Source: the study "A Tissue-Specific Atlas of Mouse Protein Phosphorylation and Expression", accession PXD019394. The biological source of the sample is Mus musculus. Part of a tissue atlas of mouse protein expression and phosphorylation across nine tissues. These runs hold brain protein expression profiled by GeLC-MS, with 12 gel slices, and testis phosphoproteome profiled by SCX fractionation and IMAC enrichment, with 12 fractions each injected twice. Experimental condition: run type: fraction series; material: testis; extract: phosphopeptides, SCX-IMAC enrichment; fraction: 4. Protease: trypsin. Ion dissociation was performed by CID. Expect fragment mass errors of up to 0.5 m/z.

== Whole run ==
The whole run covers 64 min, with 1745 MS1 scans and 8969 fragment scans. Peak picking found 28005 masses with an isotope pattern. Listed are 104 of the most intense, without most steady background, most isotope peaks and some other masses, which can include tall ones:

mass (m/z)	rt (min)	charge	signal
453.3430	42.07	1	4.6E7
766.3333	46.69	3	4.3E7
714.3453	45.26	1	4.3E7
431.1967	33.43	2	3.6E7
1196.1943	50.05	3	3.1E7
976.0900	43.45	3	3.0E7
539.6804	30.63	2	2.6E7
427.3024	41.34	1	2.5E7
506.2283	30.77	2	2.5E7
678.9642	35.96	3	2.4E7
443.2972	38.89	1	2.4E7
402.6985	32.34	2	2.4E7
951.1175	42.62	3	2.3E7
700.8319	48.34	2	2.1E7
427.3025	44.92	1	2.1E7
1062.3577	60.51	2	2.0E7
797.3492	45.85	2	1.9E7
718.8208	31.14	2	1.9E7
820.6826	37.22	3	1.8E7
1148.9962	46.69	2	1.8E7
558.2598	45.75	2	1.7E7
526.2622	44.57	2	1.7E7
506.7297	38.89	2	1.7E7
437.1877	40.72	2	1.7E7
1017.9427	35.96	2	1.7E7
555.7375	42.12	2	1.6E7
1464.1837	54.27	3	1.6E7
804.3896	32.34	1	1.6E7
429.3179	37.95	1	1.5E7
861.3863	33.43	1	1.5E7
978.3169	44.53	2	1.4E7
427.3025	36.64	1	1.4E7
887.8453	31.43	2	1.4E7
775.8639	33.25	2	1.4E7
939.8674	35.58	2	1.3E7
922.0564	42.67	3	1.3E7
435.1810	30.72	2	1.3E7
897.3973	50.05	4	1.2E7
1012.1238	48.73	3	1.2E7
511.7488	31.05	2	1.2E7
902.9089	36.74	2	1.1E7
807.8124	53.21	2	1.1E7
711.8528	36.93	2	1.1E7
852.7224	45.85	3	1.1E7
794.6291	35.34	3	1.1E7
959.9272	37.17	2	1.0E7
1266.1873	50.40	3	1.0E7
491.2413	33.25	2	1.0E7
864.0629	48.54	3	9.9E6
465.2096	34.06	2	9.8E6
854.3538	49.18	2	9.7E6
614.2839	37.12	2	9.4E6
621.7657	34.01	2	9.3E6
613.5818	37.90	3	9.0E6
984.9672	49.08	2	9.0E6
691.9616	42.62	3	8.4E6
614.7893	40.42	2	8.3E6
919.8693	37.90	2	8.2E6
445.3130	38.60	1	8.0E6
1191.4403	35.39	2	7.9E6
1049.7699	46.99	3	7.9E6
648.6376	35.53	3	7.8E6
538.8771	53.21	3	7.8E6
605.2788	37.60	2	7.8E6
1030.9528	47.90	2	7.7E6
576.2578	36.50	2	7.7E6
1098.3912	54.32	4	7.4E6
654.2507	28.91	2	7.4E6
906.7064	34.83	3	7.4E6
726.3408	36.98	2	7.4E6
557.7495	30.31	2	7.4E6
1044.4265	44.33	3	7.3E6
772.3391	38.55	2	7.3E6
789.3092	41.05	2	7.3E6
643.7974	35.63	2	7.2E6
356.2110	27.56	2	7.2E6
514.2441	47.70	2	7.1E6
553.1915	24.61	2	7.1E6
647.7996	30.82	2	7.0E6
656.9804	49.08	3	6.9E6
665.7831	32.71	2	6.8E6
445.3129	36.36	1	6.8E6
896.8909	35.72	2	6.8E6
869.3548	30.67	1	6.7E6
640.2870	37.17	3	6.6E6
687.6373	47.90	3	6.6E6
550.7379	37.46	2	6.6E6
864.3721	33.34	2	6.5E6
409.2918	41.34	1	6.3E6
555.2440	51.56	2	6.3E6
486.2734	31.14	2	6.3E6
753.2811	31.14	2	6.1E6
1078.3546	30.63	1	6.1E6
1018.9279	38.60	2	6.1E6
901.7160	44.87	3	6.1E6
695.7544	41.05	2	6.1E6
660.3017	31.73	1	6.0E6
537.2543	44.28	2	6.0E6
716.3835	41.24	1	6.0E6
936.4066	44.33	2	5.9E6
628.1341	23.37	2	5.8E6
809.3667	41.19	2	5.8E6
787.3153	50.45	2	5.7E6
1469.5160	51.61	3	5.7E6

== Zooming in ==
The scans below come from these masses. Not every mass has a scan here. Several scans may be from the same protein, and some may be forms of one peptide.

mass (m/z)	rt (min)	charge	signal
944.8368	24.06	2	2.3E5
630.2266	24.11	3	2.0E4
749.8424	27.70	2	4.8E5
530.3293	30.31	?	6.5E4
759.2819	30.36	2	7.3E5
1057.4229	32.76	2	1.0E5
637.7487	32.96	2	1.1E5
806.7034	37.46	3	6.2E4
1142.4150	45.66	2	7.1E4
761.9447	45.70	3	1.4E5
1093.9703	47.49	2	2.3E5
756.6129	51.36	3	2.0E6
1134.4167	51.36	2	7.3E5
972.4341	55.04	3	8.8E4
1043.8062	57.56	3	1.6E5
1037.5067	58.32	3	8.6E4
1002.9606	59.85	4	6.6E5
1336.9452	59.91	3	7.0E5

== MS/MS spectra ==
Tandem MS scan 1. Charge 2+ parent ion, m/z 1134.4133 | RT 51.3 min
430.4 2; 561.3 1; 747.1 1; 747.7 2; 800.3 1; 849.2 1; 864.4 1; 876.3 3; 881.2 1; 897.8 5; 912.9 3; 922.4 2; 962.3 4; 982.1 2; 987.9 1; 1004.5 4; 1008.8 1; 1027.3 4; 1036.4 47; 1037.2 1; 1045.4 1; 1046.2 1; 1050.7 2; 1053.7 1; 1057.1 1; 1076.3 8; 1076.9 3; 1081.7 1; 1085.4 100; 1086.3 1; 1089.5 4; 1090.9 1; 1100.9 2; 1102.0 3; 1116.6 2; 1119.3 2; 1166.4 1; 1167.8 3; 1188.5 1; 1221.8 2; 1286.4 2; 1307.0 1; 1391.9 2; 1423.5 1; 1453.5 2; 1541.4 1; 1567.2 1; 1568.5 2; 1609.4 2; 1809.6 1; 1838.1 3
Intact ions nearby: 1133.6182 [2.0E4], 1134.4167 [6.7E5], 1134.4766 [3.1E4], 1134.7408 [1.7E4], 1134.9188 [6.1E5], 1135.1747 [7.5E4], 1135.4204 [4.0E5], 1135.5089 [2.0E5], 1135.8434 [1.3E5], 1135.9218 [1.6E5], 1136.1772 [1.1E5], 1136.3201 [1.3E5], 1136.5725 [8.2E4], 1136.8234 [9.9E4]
Peptide: YYEEDS(ph)DS(ph)DKEWMAALR
How sure: 85%
Next best: YY(ph)EEDSDS(ph)DKEWMAALR - 10%
Source protein: E3 ubiquitin-protein ligase Praja-1 (Pja1, O55176)
Assigned peaks for the first candidate:
precursor-H3PO4++	1085.4
y14-H2O++	897.8
y15-H2O++	962.3
y8	1004.5
y7	876.3
y10	1286.4
b7	982.1
y9	1119.3
b12-H3PO4	1609.4
y10-H3PO4	1188.5

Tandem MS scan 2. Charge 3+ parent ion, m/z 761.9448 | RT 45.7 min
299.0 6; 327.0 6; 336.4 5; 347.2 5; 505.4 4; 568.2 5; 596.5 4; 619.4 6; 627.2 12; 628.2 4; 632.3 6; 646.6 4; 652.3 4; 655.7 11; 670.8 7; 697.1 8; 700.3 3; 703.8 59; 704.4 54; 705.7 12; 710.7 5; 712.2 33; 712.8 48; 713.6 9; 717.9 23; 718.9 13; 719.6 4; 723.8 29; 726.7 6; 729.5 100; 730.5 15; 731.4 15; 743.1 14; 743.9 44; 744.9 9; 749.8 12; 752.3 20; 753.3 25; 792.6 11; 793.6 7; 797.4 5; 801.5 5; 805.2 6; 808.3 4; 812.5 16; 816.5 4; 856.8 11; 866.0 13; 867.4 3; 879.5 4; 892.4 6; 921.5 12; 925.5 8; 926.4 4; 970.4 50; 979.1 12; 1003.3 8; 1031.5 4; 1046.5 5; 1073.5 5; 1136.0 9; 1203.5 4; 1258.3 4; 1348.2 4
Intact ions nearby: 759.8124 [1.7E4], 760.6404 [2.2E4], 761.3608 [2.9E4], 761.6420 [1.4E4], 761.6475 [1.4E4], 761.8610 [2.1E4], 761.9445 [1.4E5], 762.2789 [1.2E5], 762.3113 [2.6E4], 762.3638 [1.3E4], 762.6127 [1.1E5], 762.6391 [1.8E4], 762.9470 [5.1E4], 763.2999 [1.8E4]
Peptide: YYEEDS(ph)DS(ph)DKEWM(ox)AALR
How sure: 90%
Next best: -
Source protein: E3 ubiquitin-protein ligase Praja-1 (Pja1, O55176)
Assigned peaks:
precursor-H3PO4+++	729.5
y15-H2O++	970.4
y12-H3PO4++	743.9
b11-H3PO4++	712.2
b11-H2O++	752.3
y14-H3PO4++	866.0
y15++	979.1
y12++	792.6
b10++	697.1
b12-H3PO4++	805.2
y7	892.4
a2	299.0
b2	327.0
y13-H3PO4++	801.5
b6	867.4
b5	700.3

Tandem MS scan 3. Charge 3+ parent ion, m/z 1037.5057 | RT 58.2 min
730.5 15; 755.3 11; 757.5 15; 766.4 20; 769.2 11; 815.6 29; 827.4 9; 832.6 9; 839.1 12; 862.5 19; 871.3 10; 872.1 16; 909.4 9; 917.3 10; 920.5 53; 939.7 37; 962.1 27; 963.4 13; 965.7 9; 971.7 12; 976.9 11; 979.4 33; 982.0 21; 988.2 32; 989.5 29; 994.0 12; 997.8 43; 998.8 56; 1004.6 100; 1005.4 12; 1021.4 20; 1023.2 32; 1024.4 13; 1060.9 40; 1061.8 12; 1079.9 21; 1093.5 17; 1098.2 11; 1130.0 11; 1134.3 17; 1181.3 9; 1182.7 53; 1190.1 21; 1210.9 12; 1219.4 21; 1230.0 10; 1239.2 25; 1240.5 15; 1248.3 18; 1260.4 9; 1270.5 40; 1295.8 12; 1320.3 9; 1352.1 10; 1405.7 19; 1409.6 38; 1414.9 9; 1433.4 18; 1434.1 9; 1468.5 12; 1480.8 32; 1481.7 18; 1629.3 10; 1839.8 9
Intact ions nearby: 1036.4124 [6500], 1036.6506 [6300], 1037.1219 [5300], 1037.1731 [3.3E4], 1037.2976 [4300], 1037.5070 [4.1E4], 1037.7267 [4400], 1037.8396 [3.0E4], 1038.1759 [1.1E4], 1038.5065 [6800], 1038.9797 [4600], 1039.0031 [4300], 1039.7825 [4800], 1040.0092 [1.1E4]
Peptide: YQDLLISRPALPLPVGS(ph)PSS(ph)QPESLER as its M+1 isotope
How sure: 40%
Next best: YQDLLISRPALPLPVGS(ph)PSSQPES(ph)LER as its M+1 isotope - 25%; YQDLLISRPALPLPVGS(ph)PS(ph)SQPESLER as its M+1 isotope - 20%; YQDLLISRPALPLPVGSPS(ph)S(ph)QPESLER as its M+1 isotope - 5%
Source protein: 2-(3-amino-3-carboxypropyl)histidine synthase subunit 2 (Dph2, Q9CR25)
Assigned peaks for the first candidate:
precursor-H3PO4+++	1004.6
y16++	920.5
y21++	1182.7
y19++	1060.9
b11	1270.5
y25++	1409.6
b13	1480.8
b8	989.5
y14++	815.6
y22++ or b22++	1239.2
b22-H3PO4++ or y22-H3PO4++	1190.1
b13 M+1	1481.7
y12	1433.4
y15++	872.1
y6	730.5
y18-H3PO4++	963.4
b15++	839.1
y23++	1295.8
b19-H3PO4++	994.0
b26++	1468.5
y17++	976.9
y24++	1352.1
y16	1839.8

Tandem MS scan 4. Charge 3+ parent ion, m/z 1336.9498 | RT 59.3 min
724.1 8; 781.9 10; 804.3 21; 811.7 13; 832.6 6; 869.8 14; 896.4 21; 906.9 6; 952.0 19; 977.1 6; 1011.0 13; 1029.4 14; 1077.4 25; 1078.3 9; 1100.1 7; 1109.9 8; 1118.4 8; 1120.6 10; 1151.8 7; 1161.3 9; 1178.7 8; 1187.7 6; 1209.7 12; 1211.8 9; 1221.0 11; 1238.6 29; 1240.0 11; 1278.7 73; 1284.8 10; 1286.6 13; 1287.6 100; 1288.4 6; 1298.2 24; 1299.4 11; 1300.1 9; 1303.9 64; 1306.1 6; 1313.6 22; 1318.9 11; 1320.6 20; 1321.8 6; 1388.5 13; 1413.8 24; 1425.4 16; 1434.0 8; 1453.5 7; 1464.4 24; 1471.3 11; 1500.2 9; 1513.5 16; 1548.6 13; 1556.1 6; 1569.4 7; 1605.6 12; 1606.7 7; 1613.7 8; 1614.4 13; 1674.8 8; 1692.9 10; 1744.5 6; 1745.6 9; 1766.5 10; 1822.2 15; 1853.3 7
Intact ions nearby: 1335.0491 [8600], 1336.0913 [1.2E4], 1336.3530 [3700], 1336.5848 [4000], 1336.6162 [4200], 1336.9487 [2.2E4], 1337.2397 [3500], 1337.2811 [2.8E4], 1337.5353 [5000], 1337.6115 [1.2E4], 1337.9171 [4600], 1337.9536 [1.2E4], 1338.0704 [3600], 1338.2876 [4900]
Peptide: LQDISELLATGVGLS(ph)DS(ph)EVEPDGEHNTTELPQAVAGR as its M+1 isotope
How sure: 20%
Next best: LQDISELLATGVGLS(ph)DSEVEPDGEHNTT(ph)ELPQAVAGR as its M+1 isotope - 20%; LQDISELLATGVGLS(ph)DSEVEPDGEHNT(ph)TELPQAVAGR as its M+1 isotope - 20%; LQDISELLATGVGLSDS(ph)EVEPDGEHNTT(ph)ELPQAVAGR as its M+1 isotope - 5%
Source protein: Suppressor of SWI4 1 homolog (Ppan, Q91YU8), if the peptide is right
Assigned peaks for the first candidate:
precursor-H3PO4+++	1303.9
y12-H2O	1238.6
y28-H3PO4++	1464.4
y27-H3PO4++	1413.8
y17++	896.4
y18-H2O++	952.0
y28++	1513.5
y29++	1548.6
y30++	1605.6
b16	1692.9
y21-H3PO4++	1109.9
b16-H2O	1674.8
b34++	1853.3
b20-H2O++	1100.1
y30-H3PO4++	1556.1

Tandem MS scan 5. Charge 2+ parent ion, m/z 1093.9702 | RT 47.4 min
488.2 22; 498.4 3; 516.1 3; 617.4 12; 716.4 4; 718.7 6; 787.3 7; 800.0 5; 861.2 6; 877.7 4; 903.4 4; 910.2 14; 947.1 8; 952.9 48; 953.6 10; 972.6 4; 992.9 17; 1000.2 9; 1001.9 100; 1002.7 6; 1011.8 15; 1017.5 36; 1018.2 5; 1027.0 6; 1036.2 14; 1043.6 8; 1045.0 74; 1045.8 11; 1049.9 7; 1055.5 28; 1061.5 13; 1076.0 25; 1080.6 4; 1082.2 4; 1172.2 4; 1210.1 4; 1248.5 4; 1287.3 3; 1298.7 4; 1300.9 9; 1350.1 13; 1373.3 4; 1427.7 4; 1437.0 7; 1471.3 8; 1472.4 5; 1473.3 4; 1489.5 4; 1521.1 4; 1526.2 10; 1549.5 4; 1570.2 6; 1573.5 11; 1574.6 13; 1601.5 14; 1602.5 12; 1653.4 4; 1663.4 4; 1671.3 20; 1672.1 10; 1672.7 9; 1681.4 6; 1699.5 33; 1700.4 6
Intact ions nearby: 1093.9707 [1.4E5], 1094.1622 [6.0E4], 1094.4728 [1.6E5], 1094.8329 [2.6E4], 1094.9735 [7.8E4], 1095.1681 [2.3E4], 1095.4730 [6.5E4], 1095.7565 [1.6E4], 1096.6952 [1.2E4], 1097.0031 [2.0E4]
Peptide: ALPSFPTSEC(cam)VS(ph)DVEPDTR
How sure: 50%
Next best: ALPSFPTS(ph)EC(cam)VSDVEPDTR - 40%; ALPSFPT(ph)SEC(cam)VSDVEPDTR - 5%
Source protein: ATP-dependent RNA helicase DDX54 (Ddx54, Q8K4L0)
Assigned peaks for the first candidate:
y17++	1001.9
precursor-H3PO4++	1045.0
y17-H3PO4++	952.9
b15	1699.5
y4	488.2
y17-H2O++	992.9
y15++	910.2
b15-H3PO4	1601.5
y13	1574.6
b15-H3PO4 M+1	1602.5
y5	617.4
y14-H3PO4	1573.5
y16++	953.6
y14-H3PO4++	787.3
b15 M+1	1700.4
y6	716.4
b5	516.1
b5-H2O	498.4

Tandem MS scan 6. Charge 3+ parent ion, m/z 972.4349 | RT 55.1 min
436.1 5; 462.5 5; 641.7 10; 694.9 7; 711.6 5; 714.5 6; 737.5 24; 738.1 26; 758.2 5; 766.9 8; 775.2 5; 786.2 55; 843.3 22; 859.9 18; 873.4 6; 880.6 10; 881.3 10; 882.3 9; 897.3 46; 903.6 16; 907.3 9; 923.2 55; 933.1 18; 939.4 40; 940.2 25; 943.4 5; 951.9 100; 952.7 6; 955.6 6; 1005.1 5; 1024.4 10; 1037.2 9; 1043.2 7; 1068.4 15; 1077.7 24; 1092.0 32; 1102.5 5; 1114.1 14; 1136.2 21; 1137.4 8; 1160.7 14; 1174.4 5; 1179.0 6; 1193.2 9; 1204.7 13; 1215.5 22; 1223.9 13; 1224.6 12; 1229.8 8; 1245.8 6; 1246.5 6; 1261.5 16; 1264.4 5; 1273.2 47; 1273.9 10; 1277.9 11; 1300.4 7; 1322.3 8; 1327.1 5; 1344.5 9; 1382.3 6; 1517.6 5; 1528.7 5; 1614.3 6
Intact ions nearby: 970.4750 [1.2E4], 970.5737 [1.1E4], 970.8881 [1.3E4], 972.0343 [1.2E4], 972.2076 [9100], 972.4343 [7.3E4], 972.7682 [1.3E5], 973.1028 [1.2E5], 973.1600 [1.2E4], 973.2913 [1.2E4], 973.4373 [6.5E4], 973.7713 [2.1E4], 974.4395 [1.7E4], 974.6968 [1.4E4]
Peptide: SALVTSSSS(ph)LPSFPS(ph)TLSWSRDESAR
How sure: 20%
Next best: SALVTSSSS(ph)LPSFPSTLS(ph)WSRDESAR - 20%; SALVTSSSS(ph)LPSFPSTLSWSRDES(ph)AR - 15%; SALVTSSSS(ph)LPSFPSTLSWS(ph)RDESAR - 15%
Source protein: GIT ArfGAP 2 (Git2, E9PVA6), if the peptide is right
Assigned peaks for the first candidate:
y16++	951.9
y13++	786.2
y22++	1273.2
precursor-H3PO4+++	939.4
y18++ or b20++	1092.0
y13-H3PO4++	737.5
y14++	859.9
y15++	903.6
y23-H3PO4++	1273.9
b13	1344.5
b25-H3PO4++	1322.3
b18++	955.6
b13-H3PO4	1246.5

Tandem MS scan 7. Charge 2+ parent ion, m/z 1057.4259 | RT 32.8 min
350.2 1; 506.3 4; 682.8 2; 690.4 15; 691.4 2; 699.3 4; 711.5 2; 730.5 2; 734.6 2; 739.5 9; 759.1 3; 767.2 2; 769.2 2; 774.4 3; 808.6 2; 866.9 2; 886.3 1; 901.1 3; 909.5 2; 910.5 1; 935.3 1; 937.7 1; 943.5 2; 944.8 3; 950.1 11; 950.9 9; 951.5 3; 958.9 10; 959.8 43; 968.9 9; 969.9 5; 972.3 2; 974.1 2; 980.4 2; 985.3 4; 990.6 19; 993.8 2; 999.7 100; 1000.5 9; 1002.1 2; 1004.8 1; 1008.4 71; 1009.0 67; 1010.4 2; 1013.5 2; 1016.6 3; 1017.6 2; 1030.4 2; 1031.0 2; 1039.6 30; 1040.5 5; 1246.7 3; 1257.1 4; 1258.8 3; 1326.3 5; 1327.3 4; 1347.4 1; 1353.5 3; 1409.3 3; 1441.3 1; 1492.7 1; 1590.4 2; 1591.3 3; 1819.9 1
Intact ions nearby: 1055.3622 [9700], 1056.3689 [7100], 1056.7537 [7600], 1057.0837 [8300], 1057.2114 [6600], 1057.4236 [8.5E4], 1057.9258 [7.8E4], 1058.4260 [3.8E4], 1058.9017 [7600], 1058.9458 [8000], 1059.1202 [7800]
Peptide: (pyro)-QS(ph)PSSSPTHERS(ph)PSPSFR
How sure: 30%
Next best: (pyro)-QSPSSS(ph)PTHERS(ph)PSPSFR - 25%; (pyro)-QS(ph)PSSSPTHERSPS(ph)PSFR - 10%; (pyro)-QSPS(ph)SSPTHERS(ph)PSPSFR - 10%
Source protein: Choline-phosphate cytidylyltransferase A (Pcyt1a, P49586), if the peptide is right
Assigned peaks for the first candidate:
precursor-H3PO4++	1008.4
y6	690.4
y12++	739.5
b12-H3PO4	1326.3
y4	506.3
b12-H3PO4 M+1	1327.3
y12-H2O++	730.5
b9	972.3
y6 M+1	691.4
y16-H2O++	909.5
y8	1013.5

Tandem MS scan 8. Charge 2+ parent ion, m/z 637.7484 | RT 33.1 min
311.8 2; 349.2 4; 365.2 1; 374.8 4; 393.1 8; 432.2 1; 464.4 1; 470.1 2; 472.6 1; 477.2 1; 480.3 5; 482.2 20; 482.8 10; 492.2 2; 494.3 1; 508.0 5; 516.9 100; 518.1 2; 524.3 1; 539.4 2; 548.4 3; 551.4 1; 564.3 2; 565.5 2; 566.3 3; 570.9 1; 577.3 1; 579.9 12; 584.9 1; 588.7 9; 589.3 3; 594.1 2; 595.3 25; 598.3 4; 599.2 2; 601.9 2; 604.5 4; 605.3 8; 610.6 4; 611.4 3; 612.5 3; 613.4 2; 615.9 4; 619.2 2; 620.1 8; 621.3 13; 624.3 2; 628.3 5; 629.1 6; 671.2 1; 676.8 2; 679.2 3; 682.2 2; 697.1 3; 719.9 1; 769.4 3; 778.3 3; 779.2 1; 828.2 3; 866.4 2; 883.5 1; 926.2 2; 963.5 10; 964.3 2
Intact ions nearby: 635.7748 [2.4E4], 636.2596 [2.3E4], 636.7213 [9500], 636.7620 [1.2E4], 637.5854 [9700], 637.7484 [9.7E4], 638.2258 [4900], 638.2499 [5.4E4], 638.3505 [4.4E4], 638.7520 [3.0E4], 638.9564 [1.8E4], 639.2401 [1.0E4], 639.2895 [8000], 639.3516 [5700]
Peptide: GSS(ph)PPSAMMSSR
How sure: 95%
Next best: -
Source protein: Nuclear receptor coactivator 3 (Ncoa3, O09000)
Assigned peaks:
y10-H3PO4++	516.9
y9++	482.2
y9	963.5
precursor-H3PO4++	588.7
y4	480.3
y3	349.2
b7-H3PO4	566.3
y7	769.4
b9-H3PO4	828.2
y8	866.4
y9 M+1	964.3

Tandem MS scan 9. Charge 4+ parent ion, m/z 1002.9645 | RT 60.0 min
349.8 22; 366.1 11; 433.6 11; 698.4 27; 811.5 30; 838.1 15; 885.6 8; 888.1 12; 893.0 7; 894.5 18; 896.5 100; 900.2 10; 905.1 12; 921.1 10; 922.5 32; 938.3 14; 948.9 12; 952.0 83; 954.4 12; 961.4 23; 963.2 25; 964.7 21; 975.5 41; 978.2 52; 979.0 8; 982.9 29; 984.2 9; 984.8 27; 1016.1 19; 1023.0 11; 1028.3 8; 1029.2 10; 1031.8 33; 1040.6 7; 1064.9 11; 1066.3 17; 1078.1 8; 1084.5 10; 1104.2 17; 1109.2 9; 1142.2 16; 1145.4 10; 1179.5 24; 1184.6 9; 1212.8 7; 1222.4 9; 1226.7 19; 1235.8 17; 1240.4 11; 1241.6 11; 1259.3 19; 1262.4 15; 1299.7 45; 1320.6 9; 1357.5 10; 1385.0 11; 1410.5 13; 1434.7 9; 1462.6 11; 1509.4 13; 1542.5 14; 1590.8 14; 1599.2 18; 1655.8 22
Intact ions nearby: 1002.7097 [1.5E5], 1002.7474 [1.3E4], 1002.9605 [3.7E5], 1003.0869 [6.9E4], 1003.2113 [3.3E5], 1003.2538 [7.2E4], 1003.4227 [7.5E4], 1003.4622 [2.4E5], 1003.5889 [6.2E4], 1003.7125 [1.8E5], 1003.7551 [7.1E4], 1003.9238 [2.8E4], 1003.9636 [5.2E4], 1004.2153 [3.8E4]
Peptide: LQDISELLATGVGLS(ph)DS(ph)EVEPDGEHNTTELPQAVAGR as its M+1 isotope
How sure: 25%
Next best: LQDIS(ph)ELLATGVGLSDS(ph)EVEPDGEHNTTELPQAVAGR as its M+1 isotope - 15%; LQDIS(ph)ELLATGVGLS(ph)DSEVEPDGEHNTTELPQAVAGR as its M+1 isotope - 10%
Source protein: Suppressor of SWI4 1 homolog (Ppan, Q91YU8), if the peptide is right
Assigned peaks for the first candidate:
y17++	896.5
y18-H2O++	952.0
precursor-H3PO4++++	978.2
y23++	1299.7
y27+++	975.5
y9-H2O	922.5
y8	811.5
y7	698.4
y18++	961.4
b30++	1655.8
y7++	349.8
b24-H3PO4++	1259.3
b8-H2O	894.5
b29++	1599.2
y27++	1462.6
b10	1084.5
b20++	1109.2
a12	1212.8

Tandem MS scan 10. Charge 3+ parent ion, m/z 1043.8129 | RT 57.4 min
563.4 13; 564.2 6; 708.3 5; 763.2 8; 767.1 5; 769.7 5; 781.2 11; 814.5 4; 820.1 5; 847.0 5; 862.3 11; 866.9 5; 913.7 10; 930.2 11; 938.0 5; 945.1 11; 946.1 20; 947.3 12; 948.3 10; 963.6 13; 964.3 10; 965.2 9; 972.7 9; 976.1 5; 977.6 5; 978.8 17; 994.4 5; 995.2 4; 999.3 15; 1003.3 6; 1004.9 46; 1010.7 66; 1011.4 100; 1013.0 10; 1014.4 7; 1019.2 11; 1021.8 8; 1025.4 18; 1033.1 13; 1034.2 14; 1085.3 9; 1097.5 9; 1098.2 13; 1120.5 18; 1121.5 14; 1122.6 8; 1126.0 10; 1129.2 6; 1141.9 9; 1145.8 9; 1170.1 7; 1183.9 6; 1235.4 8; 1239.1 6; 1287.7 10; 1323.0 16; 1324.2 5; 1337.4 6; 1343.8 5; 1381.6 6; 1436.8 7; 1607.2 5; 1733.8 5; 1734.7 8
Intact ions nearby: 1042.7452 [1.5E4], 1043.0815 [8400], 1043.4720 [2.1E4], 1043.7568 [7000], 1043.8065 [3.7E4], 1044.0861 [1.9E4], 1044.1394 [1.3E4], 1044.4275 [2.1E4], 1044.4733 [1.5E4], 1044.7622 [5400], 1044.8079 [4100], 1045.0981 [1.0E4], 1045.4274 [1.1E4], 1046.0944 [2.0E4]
Peptide: S(ph)LSSS(ph)PQAQPPRPAELSDEEVAELFQR as its M+1 isotope
How sure: 45%
Next best: SLSS(ph)S(ph)PQAQPPRPAELSDEEVAELFQR as its M+1 isotope - 15%; SLS(ph)SS(ph)PQAQPPRPAELSDEEVAELFQR as its M+1 isotope - 15%; S(ph)LSS(ph)SPQAQPPRPAELSDEEVAELFQR as its M+1 isotope - 5%
Source protein: GRIP1-associated protein 1 (Gripap1, Q8VD04)
Assigned peaks for the first candidate:
precursor-H3PO4+++	1010.7
b18++	1004.9
y9	1120.5
y9 M+1	1121.5
y4	563.4
y18-H2O++	1033.1
y16++	945.1
y7	862.3
y20++	1141.9
b20-H3PO4++	1085.3
y6	763.2
y10	1235.4
b22-H3PO4++	1170.1
y4 M+1	564.2
y15++	866.9

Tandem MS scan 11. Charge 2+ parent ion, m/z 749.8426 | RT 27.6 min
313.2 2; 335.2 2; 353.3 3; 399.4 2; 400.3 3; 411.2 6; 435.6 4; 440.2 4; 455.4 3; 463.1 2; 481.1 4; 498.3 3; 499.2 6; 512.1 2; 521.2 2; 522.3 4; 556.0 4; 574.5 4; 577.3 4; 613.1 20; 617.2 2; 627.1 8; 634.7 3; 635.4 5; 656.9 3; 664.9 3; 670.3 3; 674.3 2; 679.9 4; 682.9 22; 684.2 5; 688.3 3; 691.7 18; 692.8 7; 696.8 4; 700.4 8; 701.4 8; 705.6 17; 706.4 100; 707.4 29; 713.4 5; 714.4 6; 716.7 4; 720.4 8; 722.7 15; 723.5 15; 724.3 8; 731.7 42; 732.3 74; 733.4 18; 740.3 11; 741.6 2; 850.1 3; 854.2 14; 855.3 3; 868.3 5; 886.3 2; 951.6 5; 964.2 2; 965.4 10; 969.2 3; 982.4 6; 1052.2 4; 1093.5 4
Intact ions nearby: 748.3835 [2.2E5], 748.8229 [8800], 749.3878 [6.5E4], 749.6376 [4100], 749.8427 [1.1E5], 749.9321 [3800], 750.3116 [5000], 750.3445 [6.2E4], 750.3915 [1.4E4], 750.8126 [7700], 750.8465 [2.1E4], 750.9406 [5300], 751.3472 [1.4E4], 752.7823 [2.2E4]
Peptide: EGTTQQLQTTS(ph)PK
How sure: 95%
Next best: -
Source protein: RNA-binding protein 26 (Rbm26, Q6NZN0)
Assigned peaks:
y5	613.1
y7	854.2
b7-H2O	740.3
y8-NH3	965.4
b6-H2O	627.1
b5-H2O	499.2
y3	411.2
y8	982.4
b8-H2O	868.3
y9-NH3	1093.5
y7 M+1	855.3
y3-H3PO4	313.2
b8	886.3
y4	512.1

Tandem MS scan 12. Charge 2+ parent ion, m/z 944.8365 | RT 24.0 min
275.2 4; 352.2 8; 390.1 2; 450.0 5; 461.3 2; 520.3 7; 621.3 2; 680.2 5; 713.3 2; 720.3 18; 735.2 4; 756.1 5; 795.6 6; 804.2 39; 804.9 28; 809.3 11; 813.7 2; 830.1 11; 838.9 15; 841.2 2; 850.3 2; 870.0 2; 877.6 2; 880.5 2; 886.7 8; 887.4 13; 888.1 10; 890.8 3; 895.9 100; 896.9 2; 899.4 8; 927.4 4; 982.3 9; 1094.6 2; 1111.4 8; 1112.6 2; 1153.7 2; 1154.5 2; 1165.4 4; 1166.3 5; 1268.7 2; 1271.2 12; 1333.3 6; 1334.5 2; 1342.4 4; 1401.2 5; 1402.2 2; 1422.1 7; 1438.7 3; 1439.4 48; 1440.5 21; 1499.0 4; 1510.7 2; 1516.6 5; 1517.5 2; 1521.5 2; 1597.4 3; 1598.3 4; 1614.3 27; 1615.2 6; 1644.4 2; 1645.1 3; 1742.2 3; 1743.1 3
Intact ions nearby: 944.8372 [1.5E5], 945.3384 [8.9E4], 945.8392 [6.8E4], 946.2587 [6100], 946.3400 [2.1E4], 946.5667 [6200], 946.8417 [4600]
Peptide: GGS(ph)PAPAC(cam)ESC(cam)NC(cam)ADQK
How sure: 99%
Next best: -
Source protein: 2-(3-amino-3-carboxypropyl)histidine synthase subunit 1 (Dph1, Q5NCQ5)
Assigned peaks:
precursor-H3PO4++	895.9
y12	1439.4
y14++	804.2
b15	1614.3
y12 M+1	1440.5
y12++	720.3
y15-H3PO4++	838.9
y10	1271.2
b9-H3PO4	809.3
y15++	888.1
y8	982.3
b5-H3PO4	352.2
y9	1111.4
b7-H3PO4	520.3
b15 M+1	1615.2
b8-H3PO4	680.2
b5	450.0
b15-H3PO4	1516.6
y11	1342.4
y6	735.2
y2	275.2
b15-NH3	1597.4
y4	461.3
b15-H3PO4 M+1	1517.5
y9 M+1	1112.6
b16-H3PO4	1644.4
y3	390.1

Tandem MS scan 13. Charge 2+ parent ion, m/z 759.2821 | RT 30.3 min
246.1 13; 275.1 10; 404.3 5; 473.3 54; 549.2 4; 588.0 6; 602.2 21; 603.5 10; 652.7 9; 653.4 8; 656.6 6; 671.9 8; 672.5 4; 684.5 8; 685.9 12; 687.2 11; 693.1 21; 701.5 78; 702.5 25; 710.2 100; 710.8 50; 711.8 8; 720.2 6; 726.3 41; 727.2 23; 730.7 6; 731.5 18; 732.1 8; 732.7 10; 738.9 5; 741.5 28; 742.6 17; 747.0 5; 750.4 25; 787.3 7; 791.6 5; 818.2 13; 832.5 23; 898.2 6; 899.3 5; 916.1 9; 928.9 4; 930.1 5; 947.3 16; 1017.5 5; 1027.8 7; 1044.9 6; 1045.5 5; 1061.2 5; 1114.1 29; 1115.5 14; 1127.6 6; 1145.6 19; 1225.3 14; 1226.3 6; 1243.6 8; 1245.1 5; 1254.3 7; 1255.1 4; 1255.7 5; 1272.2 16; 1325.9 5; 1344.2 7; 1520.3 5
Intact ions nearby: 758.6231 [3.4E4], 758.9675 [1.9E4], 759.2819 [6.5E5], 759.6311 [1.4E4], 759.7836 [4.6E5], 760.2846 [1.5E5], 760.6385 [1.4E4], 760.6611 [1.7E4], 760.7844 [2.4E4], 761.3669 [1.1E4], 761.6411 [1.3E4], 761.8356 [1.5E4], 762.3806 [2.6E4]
Peptide: NC(cam)ES(ph)DTEENIAR
How sure: 99%
Next best: -
Source protein: Death-associated protein kinase 2 (Dapk2, Q8VDF3)
Assigned peaks:
precursor-H3PO4++	710.2
y4	473.3
y9	1114.1
precursor-H2O++	750.4
y7	832.5
y11-H2O++	693.1
y5	602.2
y10-H3PO4	1145.6
y6	731.5
b10	1272.2
y8 or b8-H3PO4	947.3
y10-H2O	1225.3
y2	246.1
b7-H3PO4	818.2
b5	685.9
b2	275.1
b7	916.1
y11-H3PO4++	653.4
y10	1243.6
b6	787.3
b10-H2O	1254.3
b5-H3PO4	588.0
b7-H2O	898.2
b3	404.3
b9-H3PO4	1061.2

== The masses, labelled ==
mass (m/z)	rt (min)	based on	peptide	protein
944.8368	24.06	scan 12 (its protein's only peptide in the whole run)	GGS(ph)PAPAC(cam)ESC(cam)NC(cam)ADQK	Dph1 (rests on one peptide)
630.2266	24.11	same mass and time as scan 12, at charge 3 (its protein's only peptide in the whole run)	GGS(ph)PAPAC(cam)ESC(cam)NC(cam)ADQK	Dph1 (rests on one peptide)
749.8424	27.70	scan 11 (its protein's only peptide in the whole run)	EGTTQQLQTTS(ph)PK	Rbm26 (rests on one peptide)
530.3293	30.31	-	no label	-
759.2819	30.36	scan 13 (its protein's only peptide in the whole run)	NC(cam)ES(ph)DTEENIAR	Dapk2 (rests on one peptide)
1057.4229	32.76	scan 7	(pyro)-QS(ph)PSSSPTHERS(ph)PSPSFR (only a guess)	Pcyt1a, if the peptide is right
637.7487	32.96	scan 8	GSS(ph)PPSAMMSSR	Ncoa3
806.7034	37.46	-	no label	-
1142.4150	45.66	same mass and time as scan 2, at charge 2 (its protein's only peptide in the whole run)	YYEEDS(ph)DS(ph)DKEWM(ox)AALR	Pja1 (rests on one peptide)
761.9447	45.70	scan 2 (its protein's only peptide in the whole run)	YYEEDS(ph)DS(ph)DKEWM(ox)AALR	Pja1 (rests on one peptide)
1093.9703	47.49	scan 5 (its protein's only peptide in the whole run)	ALPSFPTSEC(cam)VS(ph)DVEPDTR (site uncertain)	Ddx54 (rests on one peptide)
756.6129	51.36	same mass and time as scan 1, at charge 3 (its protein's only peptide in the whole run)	YYEEDS(ph)DS(ph)DKEWMAALR (site uncertain)	Pja1 (rests on one peptide)
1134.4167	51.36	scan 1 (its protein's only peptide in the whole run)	YYEEDS(ph)DS(ph)DKEWMAALR (site uncertain)	Pja1 (rests on one peptide)
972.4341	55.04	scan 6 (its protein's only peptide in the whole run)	SALVTSSSS(ph)LPSFPS(ph)TLSWSRDESAR (only a guess)	Git2, if the peptide is right (rests on one peptide)
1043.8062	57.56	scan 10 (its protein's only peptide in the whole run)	S(ph)LSSS(ph)PQAQPPRPAELSDEEVAELFQR as its M+1 isotope (site uncertain)	Gripap1 (rests on one peptide)
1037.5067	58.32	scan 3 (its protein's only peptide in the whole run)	YQDLLISRPALPLPVGS(ph)PSS(ph)QPESLER as its M+1 isotope (site uncertain)	Dph2 (rests on one peptide)
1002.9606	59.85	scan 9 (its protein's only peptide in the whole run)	LQDISELLATGVGLS(ph)DS(ph)EVEPDGEHNTTELPQAVAGR as its M+1 isotope (only a guess)	Ppan, if the peptide is right (rests on one peptide)
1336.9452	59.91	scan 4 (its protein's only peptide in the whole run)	LQDISELLATGVGLS(ph)DS(ph)EVEPDGEHNTTELPQAVAGR as its M+1 isotope (only a guess)	Ppan, if the peptide is right (rests on one peptide)